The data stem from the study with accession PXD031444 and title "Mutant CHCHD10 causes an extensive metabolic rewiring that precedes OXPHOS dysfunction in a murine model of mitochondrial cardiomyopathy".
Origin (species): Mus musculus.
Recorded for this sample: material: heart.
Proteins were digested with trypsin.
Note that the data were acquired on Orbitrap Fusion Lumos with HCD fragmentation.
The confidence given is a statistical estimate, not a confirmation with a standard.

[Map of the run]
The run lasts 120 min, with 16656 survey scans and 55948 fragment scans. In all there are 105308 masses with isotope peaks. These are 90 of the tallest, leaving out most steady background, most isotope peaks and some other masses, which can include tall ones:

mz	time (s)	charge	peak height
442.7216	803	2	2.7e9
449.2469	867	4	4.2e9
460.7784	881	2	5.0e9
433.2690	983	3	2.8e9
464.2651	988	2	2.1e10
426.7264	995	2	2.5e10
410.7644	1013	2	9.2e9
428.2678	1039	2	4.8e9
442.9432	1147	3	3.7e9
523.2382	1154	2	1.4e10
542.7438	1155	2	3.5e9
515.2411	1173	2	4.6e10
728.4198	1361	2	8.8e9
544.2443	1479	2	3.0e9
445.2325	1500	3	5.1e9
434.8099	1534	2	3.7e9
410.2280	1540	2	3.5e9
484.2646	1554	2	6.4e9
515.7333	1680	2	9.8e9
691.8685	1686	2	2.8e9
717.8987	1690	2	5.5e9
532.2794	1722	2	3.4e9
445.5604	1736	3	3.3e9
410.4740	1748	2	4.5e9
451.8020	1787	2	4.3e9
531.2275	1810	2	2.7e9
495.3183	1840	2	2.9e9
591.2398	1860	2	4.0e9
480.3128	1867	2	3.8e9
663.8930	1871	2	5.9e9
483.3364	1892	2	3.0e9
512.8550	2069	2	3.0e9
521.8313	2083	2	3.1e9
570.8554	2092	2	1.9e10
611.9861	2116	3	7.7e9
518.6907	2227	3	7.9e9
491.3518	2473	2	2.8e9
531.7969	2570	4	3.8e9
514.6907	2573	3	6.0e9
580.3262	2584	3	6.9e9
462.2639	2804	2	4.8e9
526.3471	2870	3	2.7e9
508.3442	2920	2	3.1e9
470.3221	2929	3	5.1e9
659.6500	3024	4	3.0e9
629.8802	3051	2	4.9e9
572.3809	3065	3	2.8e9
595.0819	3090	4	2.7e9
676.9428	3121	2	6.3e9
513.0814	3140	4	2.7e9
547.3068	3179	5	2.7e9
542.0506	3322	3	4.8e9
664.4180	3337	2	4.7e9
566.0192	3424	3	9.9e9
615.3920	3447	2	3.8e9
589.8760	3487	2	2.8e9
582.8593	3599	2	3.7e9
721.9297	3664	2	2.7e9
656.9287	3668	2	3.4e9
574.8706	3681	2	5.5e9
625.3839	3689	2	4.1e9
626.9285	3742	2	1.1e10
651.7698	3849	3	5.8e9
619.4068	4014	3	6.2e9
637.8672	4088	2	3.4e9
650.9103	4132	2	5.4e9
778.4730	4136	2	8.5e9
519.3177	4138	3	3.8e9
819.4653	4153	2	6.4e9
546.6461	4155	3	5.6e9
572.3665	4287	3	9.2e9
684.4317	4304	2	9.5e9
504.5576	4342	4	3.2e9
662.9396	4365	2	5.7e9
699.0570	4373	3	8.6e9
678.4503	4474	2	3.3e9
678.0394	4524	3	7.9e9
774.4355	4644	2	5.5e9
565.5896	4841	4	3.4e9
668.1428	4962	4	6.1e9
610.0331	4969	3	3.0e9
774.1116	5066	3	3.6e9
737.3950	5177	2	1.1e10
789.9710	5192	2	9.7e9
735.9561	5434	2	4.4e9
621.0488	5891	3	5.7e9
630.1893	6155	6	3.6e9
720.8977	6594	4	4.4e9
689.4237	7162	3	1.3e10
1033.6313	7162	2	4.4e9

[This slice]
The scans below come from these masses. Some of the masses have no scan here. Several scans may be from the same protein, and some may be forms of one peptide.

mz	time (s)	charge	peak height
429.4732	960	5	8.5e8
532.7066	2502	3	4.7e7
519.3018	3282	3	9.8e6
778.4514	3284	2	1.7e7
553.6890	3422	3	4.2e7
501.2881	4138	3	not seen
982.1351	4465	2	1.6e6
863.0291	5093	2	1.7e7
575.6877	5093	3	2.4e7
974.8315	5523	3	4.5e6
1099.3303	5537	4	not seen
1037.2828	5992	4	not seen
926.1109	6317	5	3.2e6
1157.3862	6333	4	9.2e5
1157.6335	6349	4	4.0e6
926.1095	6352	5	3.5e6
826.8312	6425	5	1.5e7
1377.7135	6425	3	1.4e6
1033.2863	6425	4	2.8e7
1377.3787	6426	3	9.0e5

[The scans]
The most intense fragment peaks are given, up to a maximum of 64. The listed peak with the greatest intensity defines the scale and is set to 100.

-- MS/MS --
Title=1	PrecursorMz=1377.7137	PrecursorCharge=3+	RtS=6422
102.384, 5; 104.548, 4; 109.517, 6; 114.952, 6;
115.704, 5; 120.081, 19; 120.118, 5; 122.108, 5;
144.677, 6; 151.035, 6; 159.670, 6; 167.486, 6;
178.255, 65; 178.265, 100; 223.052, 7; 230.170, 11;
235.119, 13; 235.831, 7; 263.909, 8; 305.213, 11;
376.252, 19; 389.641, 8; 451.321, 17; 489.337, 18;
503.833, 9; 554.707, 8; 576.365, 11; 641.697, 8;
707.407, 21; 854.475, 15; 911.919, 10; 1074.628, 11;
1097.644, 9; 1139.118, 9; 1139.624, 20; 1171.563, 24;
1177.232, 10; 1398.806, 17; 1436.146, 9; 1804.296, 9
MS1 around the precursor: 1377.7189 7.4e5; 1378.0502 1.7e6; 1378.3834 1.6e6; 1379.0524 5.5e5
Ranked matches:
- [TMTpro]-ALSMFSDDFGSFMLPHSEPLAFPARPGGQGNIK[TMTpro] with an M+1 precursor [fairly high, 90%]
Annotated peaks:
imm. F 120.081
cleaved tag 305.213
b1+ 376.252
y1+ 451.321
b2+ 489.337
b3+ 576.365
b4+ 707.407
b5+ 854.475
y8+ 1074.628
y19++ 1139.118
y19++ isotope 1139.624
b8+ 1171.563
y11+ 1398.806

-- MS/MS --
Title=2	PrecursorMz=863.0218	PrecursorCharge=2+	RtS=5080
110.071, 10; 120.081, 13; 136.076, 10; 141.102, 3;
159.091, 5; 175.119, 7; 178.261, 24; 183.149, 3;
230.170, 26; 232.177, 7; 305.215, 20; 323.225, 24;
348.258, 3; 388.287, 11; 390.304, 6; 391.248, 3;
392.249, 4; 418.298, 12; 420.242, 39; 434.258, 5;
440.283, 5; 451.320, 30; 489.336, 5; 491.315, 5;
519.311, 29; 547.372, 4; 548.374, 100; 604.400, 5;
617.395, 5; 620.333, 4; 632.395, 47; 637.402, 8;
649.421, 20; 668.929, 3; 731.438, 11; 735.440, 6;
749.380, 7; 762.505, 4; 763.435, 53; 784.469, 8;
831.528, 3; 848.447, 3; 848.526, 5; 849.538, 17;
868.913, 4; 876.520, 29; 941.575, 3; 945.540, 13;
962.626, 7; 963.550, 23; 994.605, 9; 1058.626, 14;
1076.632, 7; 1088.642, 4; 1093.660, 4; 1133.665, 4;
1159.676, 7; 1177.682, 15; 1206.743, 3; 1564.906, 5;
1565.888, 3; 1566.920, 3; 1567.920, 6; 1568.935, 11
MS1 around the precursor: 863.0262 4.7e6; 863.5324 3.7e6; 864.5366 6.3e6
Ranked matches:
- [TMTpro]-DVLMISLTPK[TMTpro] [fairly high, 90%]
Annotated peaks:
cleaved tag 305.215
a1+ 392.249
b1+ 420.242
y1+ 451.320
a2+ 491.315
b2+ 519.311
y2+ 548.374
a3+ 604.400
b3+ 632.395
y3+ 649.421
a4+ 735.440
y4+ 762.505
b4+ 763.435
y5-H2O+ 831.528
a5+ 848.526
y5+ 849.538
b5+ 876.520
b6-H2O+ 945.540
y6+ 962.626
b6+ 963.550
b7-H2O+ 1058.626
b7+ 1076.632
y7+ 1093.660
b8-H2O+ 1159.676
b8+ 1177.682
y8+ 1206.743

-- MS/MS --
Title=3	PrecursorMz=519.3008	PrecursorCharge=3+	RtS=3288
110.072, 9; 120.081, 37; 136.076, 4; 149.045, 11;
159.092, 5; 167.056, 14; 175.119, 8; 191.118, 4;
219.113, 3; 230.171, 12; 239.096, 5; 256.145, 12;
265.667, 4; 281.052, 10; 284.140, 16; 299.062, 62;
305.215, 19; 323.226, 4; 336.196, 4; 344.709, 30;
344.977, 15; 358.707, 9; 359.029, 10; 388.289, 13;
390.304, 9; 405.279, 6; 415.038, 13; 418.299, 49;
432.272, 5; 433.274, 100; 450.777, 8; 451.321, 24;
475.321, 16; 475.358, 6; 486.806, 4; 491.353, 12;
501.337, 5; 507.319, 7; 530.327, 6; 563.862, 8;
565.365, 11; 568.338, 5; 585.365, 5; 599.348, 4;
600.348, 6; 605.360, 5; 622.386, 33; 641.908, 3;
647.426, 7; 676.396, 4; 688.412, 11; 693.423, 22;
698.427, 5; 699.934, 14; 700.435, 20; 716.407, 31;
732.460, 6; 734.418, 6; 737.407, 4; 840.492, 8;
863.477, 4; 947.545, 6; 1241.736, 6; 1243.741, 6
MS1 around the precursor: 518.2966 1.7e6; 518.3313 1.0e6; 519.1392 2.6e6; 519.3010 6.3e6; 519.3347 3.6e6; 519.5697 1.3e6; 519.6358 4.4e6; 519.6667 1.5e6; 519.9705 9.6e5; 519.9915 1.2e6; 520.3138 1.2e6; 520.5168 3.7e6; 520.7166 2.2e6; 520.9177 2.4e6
Ranked matches:
- [TMTpro]-QPWFAGNK[TMTpro] [high, 99%]
Annotated peaks:
imm. F 120.081
imm. W 159.092
cleaved tag 305.215
a1+ 405.279
b1+ 433.274
y1+ 451.321
b2+ 530.327
y2+ 565.365
y3-NH3+ 605.360
y3+ 622.386
y4-NH3+ 676.396
a3+ 688.412
y4+ 693.423
b3+ 716.407
y5+ 840.492
b4+ 863.477

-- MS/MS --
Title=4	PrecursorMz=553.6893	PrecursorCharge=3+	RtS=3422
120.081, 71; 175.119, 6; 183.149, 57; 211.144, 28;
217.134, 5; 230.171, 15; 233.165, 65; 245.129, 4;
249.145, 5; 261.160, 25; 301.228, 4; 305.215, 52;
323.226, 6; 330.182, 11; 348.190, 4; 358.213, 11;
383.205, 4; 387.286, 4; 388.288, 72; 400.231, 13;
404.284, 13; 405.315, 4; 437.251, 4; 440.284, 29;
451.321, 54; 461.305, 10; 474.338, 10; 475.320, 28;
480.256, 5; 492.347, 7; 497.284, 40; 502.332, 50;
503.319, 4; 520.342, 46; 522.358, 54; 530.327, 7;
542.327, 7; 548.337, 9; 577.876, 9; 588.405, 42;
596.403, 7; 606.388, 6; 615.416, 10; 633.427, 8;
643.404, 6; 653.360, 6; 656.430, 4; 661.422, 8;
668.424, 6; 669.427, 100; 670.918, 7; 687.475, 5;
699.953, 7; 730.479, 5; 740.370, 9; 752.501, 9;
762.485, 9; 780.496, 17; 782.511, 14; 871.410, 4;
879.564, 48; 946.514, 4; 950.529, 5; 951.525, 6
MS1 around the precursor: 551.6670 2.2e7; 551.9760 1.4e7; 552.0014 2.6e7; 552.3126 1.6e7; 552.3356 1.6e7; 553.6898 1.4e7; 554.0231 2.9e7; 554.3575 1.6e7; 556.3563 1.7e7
Ranked matches:
- FLSK[TMTpro]PIFAK[TMTpro] [high, 99%]
Annotated peaks:
imm. F 120.081
int(PI-CO) 183.149
int(PI) 211.144
a2+ 233.165
b2+ 261.160
cleaved tag 305.215
b3-H2O+ 330.182
b3+ 348.190
int(PIF) 358.213
y5++ 440.284
y1+ 451.321
int(SK[TMTpro]-CO) 492.347
int(SK[TMTpro]-H2O) 502.332
int(SK[TMTpro]) 520.342
y2+ 522.358
int(LSK[TMTpro]-H2O) 615.416
int(LSK[TMTpro]) 633.427
y6++ 656.430
y3+ 669.427
y7++ 699.953
int(LSK[TMTpro]P) 730.479
a4+ 752.501
b4-H2O+ 762.485
b4+ 780.496
y4+ 782.511
y5+ 879.564

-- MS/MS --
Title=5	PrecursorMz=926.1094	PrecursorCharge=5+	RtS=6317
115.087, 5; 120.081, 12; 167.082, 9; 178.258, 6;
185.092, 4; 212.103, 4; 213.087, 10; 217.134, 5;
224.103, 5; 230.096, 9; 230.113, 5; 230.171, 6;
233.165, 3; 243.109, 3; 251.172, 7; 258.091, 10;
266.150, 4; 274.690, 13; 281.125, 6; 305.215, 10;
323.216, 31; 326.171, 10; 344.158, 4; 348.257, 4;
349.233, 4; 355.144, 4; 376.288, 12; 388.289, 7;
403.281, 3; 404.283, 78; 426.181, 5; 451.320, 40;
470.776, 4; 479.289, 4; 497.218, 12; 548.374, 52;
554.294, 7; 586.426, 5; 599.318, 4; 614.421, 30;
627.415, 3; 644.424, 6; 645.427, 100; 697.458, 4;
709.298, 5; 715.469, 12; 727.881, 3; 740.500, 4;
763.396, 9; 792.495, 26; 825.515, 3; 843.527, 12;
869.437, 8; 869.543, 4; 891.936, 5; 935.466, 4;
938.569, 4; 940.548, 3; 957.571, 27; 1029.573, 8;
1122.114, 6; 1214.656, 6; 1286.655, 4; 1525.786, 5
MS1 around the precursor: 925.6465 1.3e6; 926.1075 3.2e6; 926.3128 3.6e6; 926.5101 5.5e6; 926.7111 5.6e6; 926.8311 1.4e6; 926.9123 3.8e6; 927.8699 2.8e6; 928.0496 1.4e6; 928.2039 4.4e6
Ranked matches:
- [TMTpro]-VPITQNPC[Carbamidomethyl]PPLK[TMTpro]EC[Carbamidomethyl]PPC[Carbamidomethyl]AAPDLLGGPSVFIFPPK[TMTpro] [fairly high, 90%]
Annotated peaks:
imm. F 120.081
int(PS-H2O) 167.082
int(PS) 185.092
int(NP) 212.103
int(PD) 213.087
int(PC[Carbamidomethyl]-CO) 230.096
int(TQ) 230.113
int(QN) 243.109
int(PC[Carbamidomethyl]) 258.091
y2++ 274.690
cleaved tag 305.215
y3++ 323.216
int(PDL) 326.171
int(TQN) 344.158
int(PC[Carbamidomethyl]P) 355.144
a1+ 376.288
b1+ 404.283
int(PPC[Carbamidomethyl]A) 426.181
y1+ 451.320
int(PPC[Carbamidomethyl]AA) 497.218
y2+ 548.374
int(PITQN) 554.294
a3+ 586.426
b3+ 614.421
y3-H2O+ 627.415
y3+ 645.427
b4-H2O+ 697.458
b4+ 715.469
int(PPLK[TMTpro]) 740.500
y4+ 792.495
b5-H2O+ 825.515
b5+ 843.527
int(PPLK[TMTpro]E) 869.543
b6-NH3+ 940.548
b6+ 957.571
int(PPLK[TMTpro]EC[Carbamidomethyl]) 1029.573
b14++ 1122.114
b8+ 1214.656

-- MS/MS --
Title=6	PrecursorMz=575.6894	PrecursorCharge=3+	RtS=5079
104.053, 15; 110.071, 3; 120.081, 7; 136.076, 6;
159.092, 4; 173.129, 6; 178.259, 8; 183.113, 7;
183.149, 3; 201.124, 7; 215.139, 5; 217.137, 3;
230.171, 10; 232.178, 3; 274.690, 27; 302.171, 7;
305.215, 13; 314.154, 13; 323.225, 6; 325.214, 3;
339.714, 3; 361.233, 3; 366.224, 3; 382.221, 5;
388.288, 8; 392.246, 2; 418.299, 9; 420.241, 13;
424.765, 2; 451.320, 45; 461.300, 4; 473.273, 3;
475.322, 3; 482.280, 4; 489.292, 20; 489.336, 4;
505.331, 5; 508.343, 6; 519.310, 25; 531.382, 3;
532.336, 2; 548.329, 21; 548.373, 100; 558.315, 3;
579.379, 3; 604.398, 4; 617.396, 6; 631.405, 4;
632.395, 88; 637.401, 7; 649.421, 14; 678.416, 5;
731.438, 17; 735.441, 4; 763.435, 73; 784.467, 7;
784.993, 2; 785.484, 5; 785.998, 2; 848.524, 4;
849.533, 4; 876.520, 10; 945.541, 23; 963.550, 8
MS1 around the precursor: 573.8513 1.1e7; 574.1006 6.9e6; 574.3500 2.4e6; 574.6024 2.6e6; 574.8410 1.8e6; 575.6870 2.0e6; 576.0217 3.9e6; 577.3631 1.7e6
Same neutral mass as scan 2, at another charge and at about the same time. Shared peaks include that scan's b3+, b4+, b5+, b6+, y1+, y2+, y3+ and y5+.
Ranked matches:
- [TMTpro]-DVLMISLTPK[TMTpro] [high, 99%]
Annotated peaks:
imm. M 104.053
int(IS-CO) 173.129
int(IS-H2O) 183.113
int(IS) 201.124
int(LT) 215.139
y2++ 274.690
int(SLT) 302.171
cleaved tag 305.215
y3++ 325.214
a1+ 392.246
b1+ 420.241
y1+ 451.320
b2+ 519.310
y2+ 548.373
a3+ 604.398
y3-H2O+ 631.405
b3+ 632.395
y3+ 649.421
a4+ 735.441
b4+ 763.435
a5+ 848.524
y5+ 849.533
b5+ 876.520
b6-H2O+ 945.541
b6+ 963.550

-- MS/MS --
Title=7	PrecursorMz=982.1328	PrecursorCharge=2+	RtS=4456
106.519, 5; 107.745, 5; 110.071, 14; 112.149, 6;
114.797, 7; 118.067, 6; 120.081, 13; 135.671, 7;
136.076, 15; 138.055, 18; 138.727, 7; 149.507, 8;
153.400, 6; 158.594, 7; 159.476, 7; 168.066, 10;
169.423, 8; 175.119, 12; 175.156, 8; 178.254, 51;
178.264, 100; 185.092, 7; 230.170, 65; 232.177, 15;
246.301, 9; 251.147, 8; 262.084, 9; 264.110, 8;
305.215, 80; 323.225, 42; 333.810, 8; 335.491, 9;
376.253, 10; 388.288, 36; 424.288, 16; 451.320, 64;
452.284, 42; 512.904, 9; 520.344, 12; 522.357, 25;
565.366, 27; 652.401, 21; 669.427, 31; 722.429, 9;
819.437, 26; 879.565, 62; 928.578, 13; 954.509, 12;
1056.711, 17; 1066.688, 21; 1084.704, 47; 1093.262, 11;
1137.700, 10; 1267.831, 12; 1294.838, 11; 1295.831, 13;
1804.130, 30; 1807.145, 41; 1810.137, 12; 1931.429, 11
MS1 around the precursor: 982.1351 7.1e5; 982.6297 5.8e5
Compared with scan 4, the neutral mass is about 304.20 Da heavier. The peaks in common include that scan's y1+, y2+, y3+ and y5+. Moved by the same mass: scan 4's b2+ to 565.366, b3+ to 652.401, b4+ to 1084.704.
Ranked matches:
- [TMTpro]-FLSK[TMTpro]PIFAK[TMTpro] [high, 99%]
Annotated peaks:
imm. F 120.081
cleaved tag 305.215
a1+ 424.288
y1+ 451.320
b1+ 452.284
y2+ 522.357
b2+ 565.366
b3+ 652.401
y3+ 669.427
y5+ 879.565
a4+ 1056.711
b4-H2O+ 1066.688
b4+ 1084.704
b6+ 1294.838
b6+ isotope 1295.831

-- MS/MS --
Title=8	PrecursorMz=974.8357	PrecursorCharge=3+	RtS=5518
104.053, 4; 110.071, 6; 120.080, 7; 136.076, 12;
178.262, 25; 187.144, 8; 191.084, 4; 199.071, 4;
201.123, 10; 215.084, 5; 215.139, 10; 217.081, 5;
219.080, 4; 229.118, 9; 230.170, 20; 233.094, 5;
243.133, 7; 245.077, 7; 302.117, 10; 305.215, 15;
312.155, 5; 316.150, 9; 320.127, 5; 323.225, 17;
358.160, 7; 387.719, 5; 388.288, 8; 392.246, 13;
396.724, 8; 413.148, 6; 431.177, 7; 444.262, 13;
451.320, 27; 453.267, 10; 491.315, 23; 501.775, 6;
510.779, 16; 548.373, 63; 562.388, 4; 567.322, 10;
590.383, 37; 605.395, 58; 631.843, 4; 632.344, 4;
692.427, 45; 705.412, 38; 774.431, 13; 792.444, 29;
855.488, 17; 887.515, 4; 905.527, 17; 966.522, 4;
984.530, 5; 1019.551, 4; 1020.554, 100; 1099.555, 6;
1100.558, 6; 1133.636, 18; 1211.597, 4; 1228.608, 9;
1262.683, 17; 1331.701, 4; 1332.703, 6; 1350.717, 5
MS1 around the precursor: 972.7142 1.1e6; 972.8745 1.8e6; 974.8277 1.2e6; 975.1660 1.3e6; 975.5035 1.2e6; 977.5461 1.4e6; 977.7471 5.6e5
Ranked matches:
- [TMTpro]-SVVDSLDIESMTIEDEYSGPK[TMTpro] [high, 99%]
Annotated peaks:
imm. M 104.053
imm. Y 136.076
int(TI-CO) 187.144
int(SM-CO) 191.084
int(ES-H2O) 199.071
int(SL) 201.123
int(MT-H2O) 215.084
int(TI) 215.139
int(ES) 217.081
int(SM) 219.080
int(LD) 229.118
int(MT) 233.094
int(IE) 243.133
int(ED) 245.077
int(SMT-H2O) 302.117
cleaved tag 305.215
int(DSL) 316.150
int(SMT) 320.127
int(DIE) 358.160
b1+ 392.246
int(DSLD) 431.177
y1+ 451.320
b2+ 491.315
y2+ 548.373
a3+ 562.388
b3+ 590.383
y3+ 605.395
y4+ 692.427
b4+ 705.412
b5-H2O+ 774.431
b5+ 792.444
y5+ 855.488
b6-H2O+ 887.515
b6+ 905.527
y6-H2O+ 966.522
y6+ 984.530
b7+ 1020.554
y7+ 1099.555
y7+ isotope 1100.558
b8+ 1133.636
y8+ 1228.608
b9+ 1262.683
b10-H2O+ 1331.701
b10-H2O+ isotope 1332.703

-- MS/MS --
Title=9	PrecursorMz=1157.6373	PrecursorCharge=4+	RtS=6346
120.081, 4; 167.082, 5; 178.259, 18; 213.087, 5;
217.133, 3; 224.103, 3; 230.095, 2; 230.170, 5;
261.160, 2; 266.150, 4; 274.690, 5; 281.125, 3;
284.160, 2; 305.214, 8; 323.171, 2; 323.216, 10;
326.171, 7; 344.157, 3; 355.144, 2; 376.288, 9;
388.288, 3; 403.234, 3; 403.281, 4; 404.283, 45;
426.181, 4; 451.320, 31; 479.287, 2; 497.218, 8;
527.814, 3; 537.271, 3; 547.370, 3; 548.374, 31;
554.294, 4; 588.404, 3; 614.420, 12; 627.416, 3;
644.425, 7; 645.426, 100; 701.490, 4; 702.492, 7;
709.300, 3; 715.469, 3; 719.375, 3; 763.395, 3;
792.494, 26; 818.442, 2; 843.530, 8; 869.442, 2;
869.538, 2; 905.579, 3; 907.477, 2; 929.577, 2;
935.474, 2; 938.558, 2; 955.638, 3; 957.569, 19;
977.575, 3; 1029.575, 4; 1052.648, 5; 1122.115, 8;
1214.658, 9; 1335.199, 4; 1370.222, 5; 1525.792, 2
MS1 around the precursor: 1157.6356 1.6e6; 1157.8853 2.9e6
Ranked matches:
- [TMTpro]-VPITQNPC[Carbamidomethyl]PPLK[TMTpro]EC[Carbamidomethyl]PPC[Carbamidomethyl]AAPDLLGGPSVFIFPPK[TMTpro] with an M+1 precursor [fairly high, 90%]
Annotated peaks:
imm. F 120.081
int(PD) 213.087
int(FI) 261.160
int(PSV-H2O) 266.150
y2++ 274.690
int(PSV) 284.160
cleaved tag 305.214
y3++ 323.216
int(PDL) 326.171
int(TQN) 344.157
int(PC[Carbamidomethyl]P) 355.144
a1+ 376.288
b1+ 404.283
int(PPC[Carbamidomethyl]A) 426.181
y1+ 451.320
int(PPC[Carbamidomethyl]AA) 497.218
y2+ 548.374
int(PITQN) 554.294
b3+ 614.420
y3-H2O+ 627.416
y3+ 645.426
b4+ 715.469
y4+ 792.494
b5+ 843.530
int(PPLK[TMTpro]E) 869.538
y5+ 905.579
a6+ 929.577
b6+ 957.569
b12++ 977.575
int(PPLK[TMTpro]EC[Carbamidomethyl]) 1029.575
y6+ 1052.648
b14++ 1122.115
b8+ 1214.658
b19++ 1370.222

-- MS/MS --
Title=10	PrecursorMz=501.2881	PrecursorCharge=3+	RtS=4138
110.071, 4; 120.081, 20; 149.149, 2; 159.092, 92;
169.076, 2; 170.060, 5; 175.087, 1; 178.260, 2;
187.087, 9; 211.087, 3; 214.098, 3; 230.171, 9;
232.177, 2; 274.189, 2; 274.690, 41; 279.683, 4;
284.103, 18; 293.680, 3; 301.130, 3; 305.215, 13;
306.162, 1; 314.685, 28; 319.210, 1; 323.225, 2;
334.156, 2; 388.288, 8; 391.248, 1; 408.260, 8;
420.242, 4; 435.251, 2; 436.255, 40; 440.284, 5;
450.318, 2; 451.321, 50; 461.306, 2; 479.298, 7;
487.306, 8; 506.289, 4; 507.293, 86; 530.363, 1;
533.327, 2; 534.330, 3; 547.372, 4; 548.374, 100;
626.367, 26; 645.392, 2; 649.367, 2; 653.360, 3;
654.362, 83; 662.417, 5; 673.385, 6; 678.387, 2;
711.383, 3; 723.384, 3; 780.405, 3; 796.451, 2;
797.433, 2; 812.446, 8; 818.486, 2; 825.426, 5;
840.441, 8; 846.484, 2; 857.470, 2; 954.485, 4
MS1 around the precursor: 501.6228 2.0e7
Ranked matches:
- [TMTpro]-MAFWNPK[TMTpro] [high, 99%]
Annotated peaks:
imm. F 120.081
imm. W 159.092
y2++ 274.690
int(WN) 301.130
cleaved tag 305.215
int(FW-CO) 306.162
int(FW) 334.156
a1+ 408.260
b1+ 436.255
y1+ 451.321
a2+ 479.298
b2+ 507.293
y2-H2O+ 530.363
y2+ 548.374
a3+ 626.367
y3-NH3+ 645.392
b3+ 654.362
y3+ 662.417
a4+ 812.446
b4+ 840.441
b5+ 954.485

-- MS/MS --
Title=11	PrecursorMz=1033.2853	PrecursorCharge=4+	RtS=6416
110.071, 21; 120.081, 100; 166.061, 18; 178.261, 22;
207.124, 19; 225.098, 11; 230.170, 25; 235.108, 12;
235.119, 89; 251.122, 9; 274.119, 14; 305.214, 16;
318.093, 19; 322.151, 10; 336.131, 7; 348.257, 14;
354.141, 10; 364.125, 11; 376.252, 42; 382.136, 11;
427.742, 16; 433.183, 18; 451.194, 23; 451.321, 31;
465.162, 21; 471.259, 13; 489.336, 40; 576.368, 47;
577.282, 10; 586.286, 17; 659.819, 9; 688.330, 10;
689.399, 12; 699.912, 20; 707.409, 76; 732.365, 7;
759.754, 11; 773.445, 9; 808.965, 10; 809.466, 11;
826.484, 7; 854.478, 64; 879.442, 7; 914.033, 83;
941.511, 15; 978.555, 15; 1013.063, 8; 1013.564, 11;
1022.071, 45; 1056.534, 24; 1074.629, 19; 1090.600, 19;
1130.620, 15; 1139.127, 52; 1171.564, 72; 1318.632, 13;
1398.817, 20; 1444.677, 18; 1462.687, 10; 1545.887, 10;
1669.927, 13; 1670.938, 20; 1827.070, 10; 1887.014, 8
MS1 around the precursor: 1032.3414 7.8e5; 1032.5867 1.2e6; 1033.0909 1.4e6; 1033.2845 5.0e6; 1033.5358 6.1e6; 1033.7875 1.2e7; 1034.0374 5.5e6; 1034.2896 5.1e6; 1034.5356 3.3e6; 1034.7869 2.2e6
Ranked matches:
- [TMTpro]-ALSMFSDDFGSFMLPHSEPLAFPARPGGQGNIK[TMTpro] [high, 99%]
Annotated peaks:
imm. H 110.071
imm. F 120.081
int(PH-CO) 207.124
int(HS) 225.098
int(FS) 235.108
int(PH) 235.119
cleaved tag 305.214
int(SDD) 318.093
int(PHS) 322.151
int(HSE-H2O) 336.131
a1+ 348.257
int(HSE) 354.141
b1+ 376.252
int(PHSE) 451.194
y1+ 451.321
int(FSDD) 465.162
b2+ 489.336
b3+ 576.368
b4-H2O+ 689.399
y11++ 699.912
b4+ 707.409
y19+++ 759.754
y12++ 773.445
y13++ 808.965
y13++ isotope 809.466
a5+ 826.484
b5+ 854.478
y15++ 914.033
b6+ 941.511
y16++ 978.555
y17-H2O++ 1013.063
y17-NH3++ 1013.564
y17++ 1022.071
b7+ 1056.534
y8+ 1074.629
y18++ 1090.600
y19-NH3++ 1130.620
y19++ 1139.127
b8+ 1171.564
b9+ 1318.632
y11+ 1398.817
b11-H2O+ 1444.677
b11+ 1462.687
y12+ 1545.887
y15+ 1827.070

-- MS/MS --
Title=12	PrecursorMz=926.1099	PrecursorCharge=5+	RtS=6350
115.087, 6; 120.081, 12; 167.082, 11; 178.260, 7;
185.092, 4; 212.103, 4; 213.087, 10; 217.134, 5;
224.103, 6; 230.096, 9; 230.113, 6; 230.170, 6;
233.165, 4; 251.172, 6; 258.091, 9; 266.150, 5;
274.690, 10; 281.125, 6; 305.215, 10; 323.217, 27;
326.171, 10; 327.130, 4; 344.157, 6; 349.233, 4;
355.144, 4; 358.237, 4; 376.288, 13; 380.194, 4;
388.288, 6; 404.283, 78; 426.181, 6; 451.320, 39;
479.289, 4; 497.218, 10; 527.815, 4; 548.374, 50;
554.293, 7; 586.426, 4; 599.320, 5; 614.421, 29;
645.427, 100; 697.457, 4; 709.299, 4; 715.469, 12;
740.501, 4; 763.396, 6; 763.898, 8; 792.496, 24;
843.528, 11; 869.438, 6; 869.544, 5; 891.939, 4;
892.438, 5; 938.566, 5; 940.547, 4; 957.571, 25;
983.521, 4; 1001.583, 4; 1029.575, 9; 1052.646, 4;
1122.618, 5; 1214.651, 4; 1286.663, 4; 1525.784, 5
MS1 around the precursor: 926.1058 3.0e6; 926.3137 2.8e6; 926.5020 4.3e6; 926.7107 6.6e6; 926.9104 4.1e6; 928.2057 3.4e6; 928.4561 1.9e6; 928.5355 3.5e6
Same precursor as scan 5. The peaks in common include scan 5's b6+, b8+, y1+, y2+, y2++, y3+, y3++ and y4+.
Ranked matches:
- [TMTpro]-VPITQNPC[Carbamidomethyl]PPLK[TMTpro]EC[Carbamidomethyl]PPC[Carbamidomethyl]AAPDLLGGPSVFIFPPK[TMTpro] [fairly high, 90%]
Annotated peaks:
imm. F 120.081
int(PS-H2O) 167.082
int(PS) 185.092
int(NP) 212.103
int(PD) 213.087
int(PC[Carbamidomethyl]-CO) 230.096
int(TQ) 230.113
int(PC[Carbamidomethyl]) 258.091
y2++ 274.690
cleaved tag 305.215
y3++ 323.217
int(PDL) 326.171
int(TQN) 344.157
int(PC[Carbamidomethyl]P) 355.144
a1+ 376.288
b1+ 404.283
int(PPC[Carbamidomethyl]A) 426.181
y1+ 451.320
int(PPC[Carbamidomethyl]AA) 497.218
y2+ 548.374
int(PITQN) 554.293
a3+ 586.426
b3+ 614.421
y3+ 645.427
b4-H2O+ 697.457
b4+ 715.469
int(PPLK[TMTpro]) 740.501
y4+ 792.496
b5+ 843.528
int(PPLK[TMTpro]E) 869.544
b6-NH3+ 940.547
b6+ 957.571
int(PPLK[TMTpro]EC[Carbamidomethyl]) 1029.575
y6+ 1052.646
b8+ 1214.651

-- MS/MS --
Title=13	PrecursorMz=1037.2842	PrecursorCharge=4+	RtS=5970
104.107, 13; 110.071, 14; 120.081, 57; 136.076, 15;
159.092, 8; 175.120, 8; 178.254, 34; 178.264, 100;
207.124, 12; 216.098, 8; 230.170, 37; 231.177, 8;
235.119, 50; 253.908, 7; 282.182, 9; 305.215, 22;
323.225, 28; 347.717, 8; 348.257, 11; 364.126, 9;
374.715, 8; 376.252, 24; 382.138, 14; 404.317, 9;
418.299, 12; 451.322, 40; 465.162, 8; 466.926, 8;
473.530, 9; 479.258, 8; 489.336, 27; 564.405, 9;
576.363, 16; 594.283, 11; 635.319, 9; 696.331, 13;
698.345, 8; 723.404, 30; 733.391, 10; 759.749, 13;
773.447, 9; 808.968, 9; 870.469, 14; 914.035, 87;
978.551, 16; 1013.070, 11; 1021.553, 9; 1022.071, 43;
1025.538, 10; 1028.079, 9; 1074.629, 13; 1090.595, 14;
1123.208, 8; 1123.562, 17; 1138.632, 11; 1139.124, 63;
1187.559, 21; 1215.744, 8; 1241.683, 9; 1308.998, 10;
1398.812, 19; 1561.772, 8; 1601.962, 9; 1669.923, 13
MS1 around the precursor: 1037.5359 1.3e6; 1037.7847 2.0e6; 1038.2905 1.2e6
Against scan 11, the neutral mass is about 16.00 Da heavier. Shared peaks include that scan's y12++, y13++, y15++, y16++, y17++, y18++, y19++ and y19+++. Moved by the same mass: that scan's b4+ to 723.404, b5+ to 870.469, b8+ to 1187.559.
Ranked matches:
- [TMTpro]-ALSM[Oxidation]FSDDFGSFMLPHSEPLAFPARPGGQGNIK[TMTpro] [high, 99%]
Annotated peaks:
imm. H 110.071
imm. F 120.081
int(PH-CO) 207.124
int(PH) 235.119
int(PLA) 282.182
cleaved tag 305.215
a1+ 348.257
b1+ 376.252
y1+ 451.322
int(FSDD) 465.162
b2+ 489.336
y2+ 564.405
b3+ 576.363
b4+ 723.404
y19+++ 759.749
y12++ 773.447
y13++ 808.968
b5+ 870.469
y15++ 914.035
y16++ 978.551
y17-H2O++ 1013.070
y17++ 1022.071
y26+++ 1025.538
y8+ 1074.629
y18++ 1090.595
b8-CH4SO+ 1123.562
y19++ 1139.124
b8+ 1187.559
y11+ 1398.812

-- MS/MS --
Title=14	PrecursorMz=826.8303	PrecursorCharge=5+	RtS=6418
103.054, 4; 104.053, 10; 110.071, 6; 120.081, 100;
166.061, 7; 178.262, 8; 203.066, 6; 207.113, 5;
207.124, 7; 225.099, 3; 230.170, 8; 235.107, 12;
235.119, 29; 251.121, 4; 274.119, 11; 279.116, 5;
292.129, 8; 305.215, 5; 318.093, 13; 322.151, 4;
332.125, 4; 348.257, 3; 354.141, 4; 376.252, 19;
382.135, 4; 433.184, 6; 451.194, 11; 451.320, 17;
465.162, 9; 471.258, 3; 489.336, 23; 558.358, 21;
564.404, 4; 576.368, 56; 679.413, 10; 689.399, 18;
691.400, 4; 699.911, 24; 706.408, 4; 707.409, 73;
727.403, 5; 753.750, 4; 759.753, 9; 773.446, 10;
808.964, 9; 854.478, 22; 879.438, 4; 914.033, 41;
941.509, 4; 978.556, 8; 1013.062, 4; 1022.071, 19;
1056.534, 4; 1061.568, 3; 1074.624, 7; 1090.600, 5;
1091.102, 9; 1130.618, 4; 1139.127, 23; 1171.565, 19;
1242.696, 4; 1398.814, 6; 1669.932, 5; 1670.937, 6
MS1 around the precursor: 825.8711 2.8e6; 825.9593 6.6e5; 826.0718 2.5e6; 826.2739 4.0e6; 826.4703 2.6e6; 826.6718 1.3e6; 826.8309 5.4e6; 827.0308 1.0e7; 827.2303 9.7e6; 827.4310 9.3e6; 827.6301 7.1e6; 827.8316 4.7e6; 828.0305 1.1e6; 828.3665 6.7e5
The same neutral mass as scan 11, at another charge and at about the same time. Shared peaks include scan 11's y12++, y13++, y15++, y16++, y17++, y18++, y19++ and y19+++.
Ranked matches:
- [TMTpro]-ALSMFSDDFGSFMLPHSEPLAFPARPGGQGNIK[TMTpro] [high, 99%]
Annotated peaks:
imm. M 104.053
imm. H 110.071
imm. F 120.081
int(SD) 203.066
int(FS-CO) 207.113
int(PH-CO) 207.124
int(HS) 225.099
int(FS) 235.107
int(PH) 235.119
int(MF-CO) 251.121
int(FGS-H2O) 274.119
int(MF) 279.116
int(FGS) 292.129
cleaved tag 305.215
int(SDD) 318.093
int(PHS) 322.151
a1+ 348.257
int(HSE) 354.141
b1+ 376.252
int(PHSE) 451.194
y1+ 451.320
int(FSDD) 465.162
b2+ 489.336
b3-H2O+ 558.358
y2+ 564.404
b3+ 576.368
a4+ 679.413
b4-H2O+ 689.399
y11-NH3++ 691.400
y11++ 699.911
b4+ 707.409
y18+++ 727.403
y19+++ 759.753
y12++ 773.446
y13++ 808.964
b5+ 854.478
y15++ 914.033
b6+ 941.509
y16++ 978.556
y17-H2O++ 1013.062
y17++ 1022.071
b7+ 1056.534
y8+ 1074.624
y18++ 1090.600
y18++ isotope 1091.102
y19-NH3++ 1130.618
y19++ 1139.127
b8+ 1171.565
y11+ 1398.814

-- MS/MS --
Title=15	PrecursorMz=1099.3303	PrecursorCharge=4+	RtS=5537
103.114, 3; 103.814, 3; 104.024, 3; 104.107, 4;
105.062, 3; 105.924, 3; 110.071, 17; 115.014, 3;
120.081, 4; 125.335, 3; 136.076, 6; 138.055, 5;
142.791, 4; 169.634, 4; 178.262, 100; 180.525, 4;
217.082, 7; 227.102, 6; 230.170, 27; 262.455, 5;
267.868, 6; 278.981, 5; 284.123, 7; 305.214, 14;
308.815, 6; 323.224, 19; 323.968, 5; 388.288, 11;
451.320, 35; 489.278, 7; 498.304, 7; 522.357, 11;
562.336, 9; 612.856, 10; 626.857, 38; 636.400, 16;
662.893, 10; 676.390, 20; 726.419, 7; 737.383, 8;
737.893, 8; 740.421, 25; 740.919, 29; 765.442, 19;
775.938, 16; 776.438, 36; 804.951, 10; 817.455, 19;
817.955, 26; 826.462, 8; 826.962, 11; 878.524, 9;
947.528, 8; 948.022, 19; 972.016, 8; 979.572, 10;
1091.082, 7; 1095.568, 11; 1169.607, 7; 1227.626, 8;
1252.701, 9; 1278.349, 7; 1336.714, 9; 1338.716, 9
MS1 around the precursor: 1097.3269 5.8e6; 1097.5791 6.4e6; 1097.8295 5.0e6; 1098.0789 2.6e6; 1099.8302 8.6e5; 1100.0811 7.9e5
Ranked matches:
- [TMTpro]-K[TMTpro]EEQEVQATLESEEVDLNAGLHGNWTLENAK[TMTpro] [high, 99%]
Annotated peaks:
imm. H 110.071
int(ES) 217.082
cleaved tag 305.214
y1+ 451.320
b3++ 498.304
y2+ 522.357
b4++ 562.336
b5++ 626.857
y3+ 636.400
b6++ 676.390
y10++ 737.383
b7++ 740.421
b7++ isotope 740.919
y4+ 765.442
b8++ 775.938
b9-H2O++ 817.455
b9-NH3++ 817.955
b9++ 826.462
b9++ isotope 826.962
y5+ 878.524
b11++ 947.528
y6+ 979.572
b15++ 1169.607
b5+ 1252.701
y9+ 1336.714

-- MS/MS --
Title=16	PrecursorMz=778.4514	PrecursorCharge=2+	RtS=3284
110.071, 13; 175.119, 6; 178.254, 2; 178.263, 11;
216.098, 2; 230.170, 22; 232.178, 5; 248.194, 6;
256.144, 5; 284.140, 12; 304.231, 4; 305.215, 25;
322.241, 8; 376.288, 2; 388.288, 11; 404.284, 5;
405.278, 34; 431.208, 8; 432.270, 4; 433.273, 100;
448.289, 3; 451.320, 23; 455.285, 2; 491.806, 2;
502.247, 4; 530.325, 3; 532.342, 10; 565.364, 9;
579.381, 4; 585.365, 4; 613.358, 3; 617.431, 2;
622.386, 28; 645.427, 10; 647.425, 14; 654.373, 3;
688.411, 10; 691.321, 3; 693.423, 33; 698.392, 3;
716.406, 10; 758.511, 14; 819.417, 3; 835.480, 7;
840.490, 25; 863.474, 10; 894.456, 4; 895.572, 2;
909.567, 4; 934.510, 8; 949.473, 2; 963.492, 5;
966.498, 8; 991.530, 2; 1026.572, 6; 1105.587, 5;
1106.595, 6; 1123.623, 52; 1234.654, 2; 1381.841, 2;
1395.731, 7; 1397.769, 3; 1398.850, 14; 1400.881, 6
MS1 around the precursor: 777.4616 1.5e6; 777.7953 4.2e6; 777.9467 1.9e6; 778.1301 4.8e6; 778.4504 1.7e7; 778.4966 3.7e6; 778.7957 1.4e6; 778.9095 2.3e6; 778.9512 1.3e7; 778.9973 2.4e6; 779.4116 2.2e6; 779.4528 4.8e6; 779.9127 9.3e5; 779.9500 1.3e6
Same neutral mass as scan 3, at another charge and at about the same time. Recurring here: that scan's b2+, b3+, b4+, y1+, y2+, y3+, y4+ and y5+.
Ranked matches:
- [TMTpro]-QPWFAGNK[TMTpro] [high, 99%]
Annotated peaks:
int(PW-CO) 256.144
int(PW) 284.140
cleaved tag 305.215
a1+ 405.278
int(PWF) 431.208
b1+ 433.273
y1+ 451.320
int(PWFA) 502.247
b2+ 530.325
y2+ 565.364
y3+ 622.386
a3+ 688.411
y4+ 693.423
b3-H2O+ 698.392
b3+ 716.406
a4+ 835.480
y5+ 840.490
b4+ 863.474
b5+ 934.510
b6+ 991.530
y6+ 1026.572
y7-NH3+ 1106.595
y7+ 1123.623

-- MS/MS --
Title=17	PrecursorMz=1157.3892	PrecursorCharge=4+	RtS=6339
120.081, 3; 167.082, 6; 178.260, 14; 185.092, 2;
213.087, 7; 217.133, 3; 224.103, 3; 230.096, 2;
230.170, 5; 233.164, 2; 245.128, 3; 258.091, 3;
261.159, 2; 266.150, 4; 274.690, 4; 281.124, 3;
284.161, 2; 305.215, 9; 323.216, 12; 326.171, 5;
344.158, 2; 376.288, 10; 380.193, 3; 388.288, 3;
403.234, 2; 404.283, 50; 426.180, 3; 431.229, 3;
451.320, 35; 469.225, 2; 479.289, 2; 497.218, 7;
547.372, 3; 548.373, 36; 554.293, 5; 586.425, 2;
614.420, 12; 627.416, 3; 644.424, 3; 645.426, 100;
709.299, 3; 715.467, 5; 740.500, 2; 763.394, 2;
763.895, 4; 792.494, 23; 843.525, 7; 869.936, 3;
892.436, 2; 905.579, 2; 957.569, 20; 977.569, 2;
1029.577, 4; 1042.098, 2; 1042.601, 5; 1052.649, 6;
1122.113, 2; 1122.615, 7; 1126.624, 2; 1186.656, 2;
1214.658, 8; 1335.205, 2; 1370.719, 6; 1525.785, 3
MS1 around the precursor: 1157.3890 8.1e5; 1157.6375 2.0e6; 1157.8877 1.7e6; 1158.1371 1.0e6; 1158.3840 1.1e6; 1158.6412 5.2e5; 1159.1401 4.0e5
Same neutral mass as scan 12, at another charge and at about the same time. The peaks in common include that scan's b8+, y1+, y2+, y2++, y3+, y3++, y4+ and y6+.
Ranked matches:
- [TMTpro]-VPITQNPC[Carbamidomethyl]PPLK[TMTpro]EC[Carbamidomethyl]PPC[Carbamidomethyl]AAPDLLGGPSVFIFPPK[TMTpro] [fairly high, 90%]
Annotated peaks:
imm. F 120.081
int(PS-H2O) 167.082
int(PS) 185.092
int(PD) 213.087
int(FP-CO) 217.133
int(PC[Carbamidomethyl]-CO) 230.096
int(FI-CO) 233.164
int(FP) 245.128
int(PC[Carbamidomethyl]) 258.091
int(FI) 261.159
int(PSV-H2O) 266.150
y2++ 274.690
int(PSV) 284.161
cleaved tag 305.215
y3++ 323.216
int(PDL) 326.171
int(TQN) 344.158
a1+ 376.288
b1+ 404.283
int(PPC[Carbamidomethyl]A) 426.180
int(PSVF) 431.229
y1+ 451.320
int(PPC[Carbamidomethyl]AA) 497.218
y2+ 548.373
int(PITQN) 554.293
a3+ 586.425
b3+ 614.420
y3-H2O+ 627.416
y3+ 645.426
b4+ 715.467
int(PPLK[TMTpro]) 740.500
y4+ 792.494
b5+ 843.525
y5+ 905.579
b6+ 957.569
b12++ 977.569
int(PPLK[TMTpro]EC[Carbamidomethyl]) 1029.577
b13++ 1042.098
b13++ isotope 1042.601
y6+ 1052.649
b14++ 1122.113
a8+ 1186.656
b8+ 1214.658

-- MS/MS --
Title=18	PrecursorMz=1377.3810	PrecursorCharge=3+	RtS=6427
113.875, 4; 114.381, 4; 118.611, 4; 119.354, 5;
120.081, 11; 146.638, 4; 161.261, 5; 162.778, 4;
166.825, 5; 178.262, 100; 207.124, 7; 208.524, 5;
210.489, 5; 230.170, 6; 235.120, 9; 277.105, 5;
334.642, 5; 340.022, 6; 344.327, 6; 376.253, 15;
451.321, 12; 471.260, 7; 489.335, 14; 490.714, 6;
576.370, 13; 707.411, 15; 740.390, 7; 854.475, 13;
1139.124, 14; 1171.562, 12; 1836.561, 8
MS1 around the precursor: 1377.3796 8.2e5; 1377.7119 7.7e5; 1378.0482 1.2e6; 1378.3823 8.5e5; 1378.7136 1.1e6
The same neutral mass as scan 14, in a different charge state and at about the same time. The peaks in common include that scan's b1+, b2+, b3+, b4+, b5+, b8+, y1+ and y19++.
Ranked matches:
- [TMTpro]-ALSMFSDDFGSFMLPHSEPLAFPARPGGQGNIK[TMTpro] [fairly high, 90%]
Annotated peaks:
imm. F 120.081
b1+ 376.253
y1+ 451.321
b2+ 489.335
b3+ 576.370
b4+ 707.411
b5+ 854.475
y19++ 1139.124
b8+ 1171.562

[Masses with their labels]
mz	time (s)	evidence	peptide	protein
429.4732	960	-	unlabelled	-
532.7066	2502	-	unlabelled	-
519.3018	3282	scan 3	[TMTpro]-QPWFAGNK[TMTpro]	Gstm2
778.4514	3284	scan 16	[TMTpro]-QPWFAGNK[TMTpro]	Gstm2
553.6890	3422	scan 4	FLSK[TMTpro]PIFAK[TMTpro]	Gstm2
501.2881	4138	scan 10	[TMTpro]-MAFWNPK[TMTpro]	Gstm2
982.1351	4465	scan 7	[TMTpro]-FLSK[TMTpro]PIFAK[TMTpro]	Gstm2
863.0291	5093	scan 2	[TMTpro]-DVLMISLTPK[TMTpro]	MAb 110 heavy chain (A0A0F7QZE4)
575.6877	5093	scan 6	[TMTpro]-DVLMISLTPK[TMTpro]	MAb 110 heavy chain (A0A0F7QZE4)
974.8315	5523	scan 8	[TMTpro]-SVVDSLDIESMTIEDEYSGPK[TMTpro]	Ppp5c
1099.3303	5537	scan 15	[TMTpro]-K[TMTpro]EEQEVQATLESEEVDLNAGLHGNWTLENAK[TMTpro]	Dhx9
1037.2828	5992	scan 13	[TMTpro]-ALSM[Oxidation]FSDDFGSFMLPHSEPLAFPARPGGQGNIK[TMTpro]	Hspb7
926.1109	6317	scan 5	[TMTpro]-VPITQNPC[Carbamidomethyl]PPLK[TMTpro]EC[Carbamidomethyl]PPC[Carbamidomethyl]AAPDLLGGPSVFIFPPK[TMTpro]	a variant or close relative of MAb 110 heavy chain (A0A0F7QZE4)
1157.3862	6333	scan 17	[TMTpro]-VPITQNPC[Carbamidomethyl]PPLK[TMTpro]EC[Carbamidomethyl]PPC[Carbamidomethyl]AAPDLLGGPSVFIFPPK[TMTpro]	a variant or close relative of MAb 110 heavy chain (A0A0F7QZE4)
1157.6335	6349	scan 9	[TMTpro]-VPITQNPC[Carbamidomethyl]PPLK[TMTpro]EC[Carbamidomethyl]PPC[Carbamidomethyl]AAPDLLGGPSVFIFPPK[TMTpro] with an M+1 precursor	a variant or close relative of MAb 110 heavy chain (A0A0F7QZE4)
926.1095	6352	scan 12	[TMTpro]-VPITQNPC[Carbamidomethyl]PPLK[TMTpro]EC[Carbamidomethyl]PPC[Carbamidomethyl]AAPDLLGGPSVFIFPPK[TMTpro]	a variant or close relative of MAb 110 heavy chain (A0A0F7QZE4)
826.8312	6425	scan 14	[TMTpro]-ALSMFSDDFGSFMLPHSEPLAFPARPGGQGNIK[TMTpro]	Hspb7
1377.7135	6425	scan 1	[TMTpro]-ALSMFSDDFGSFMLPHSEPLAFPARPGGQGNIK[TMTpro] with an M+1 precursor	Hspb7
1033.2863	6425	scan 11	[TMTpro]-ALSMFSDDFGSFMLPHSEPLAFPARPGGQGNIK[TMTpro]	Hspb7
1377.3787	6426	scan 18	[TMTpro]-ALSMFSDDFGSFMLPHSEPLAFPARPGGQGNIK[TMTpro]	Hspb7

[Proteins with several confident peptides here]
- Scans 2, 5, 6, 9, 12 and 17: 2 peptides of MAb 110 heavy chain (HC, A0A0F7QZE4) or of its close relatives.
- Scans 3, 4, 7, 10 and 16: 3 peptides of Glutathione S-transferase Mu 2 (Gstm2, P15626). These scans cover residues 145-152 and 203-218 of its 218 residues.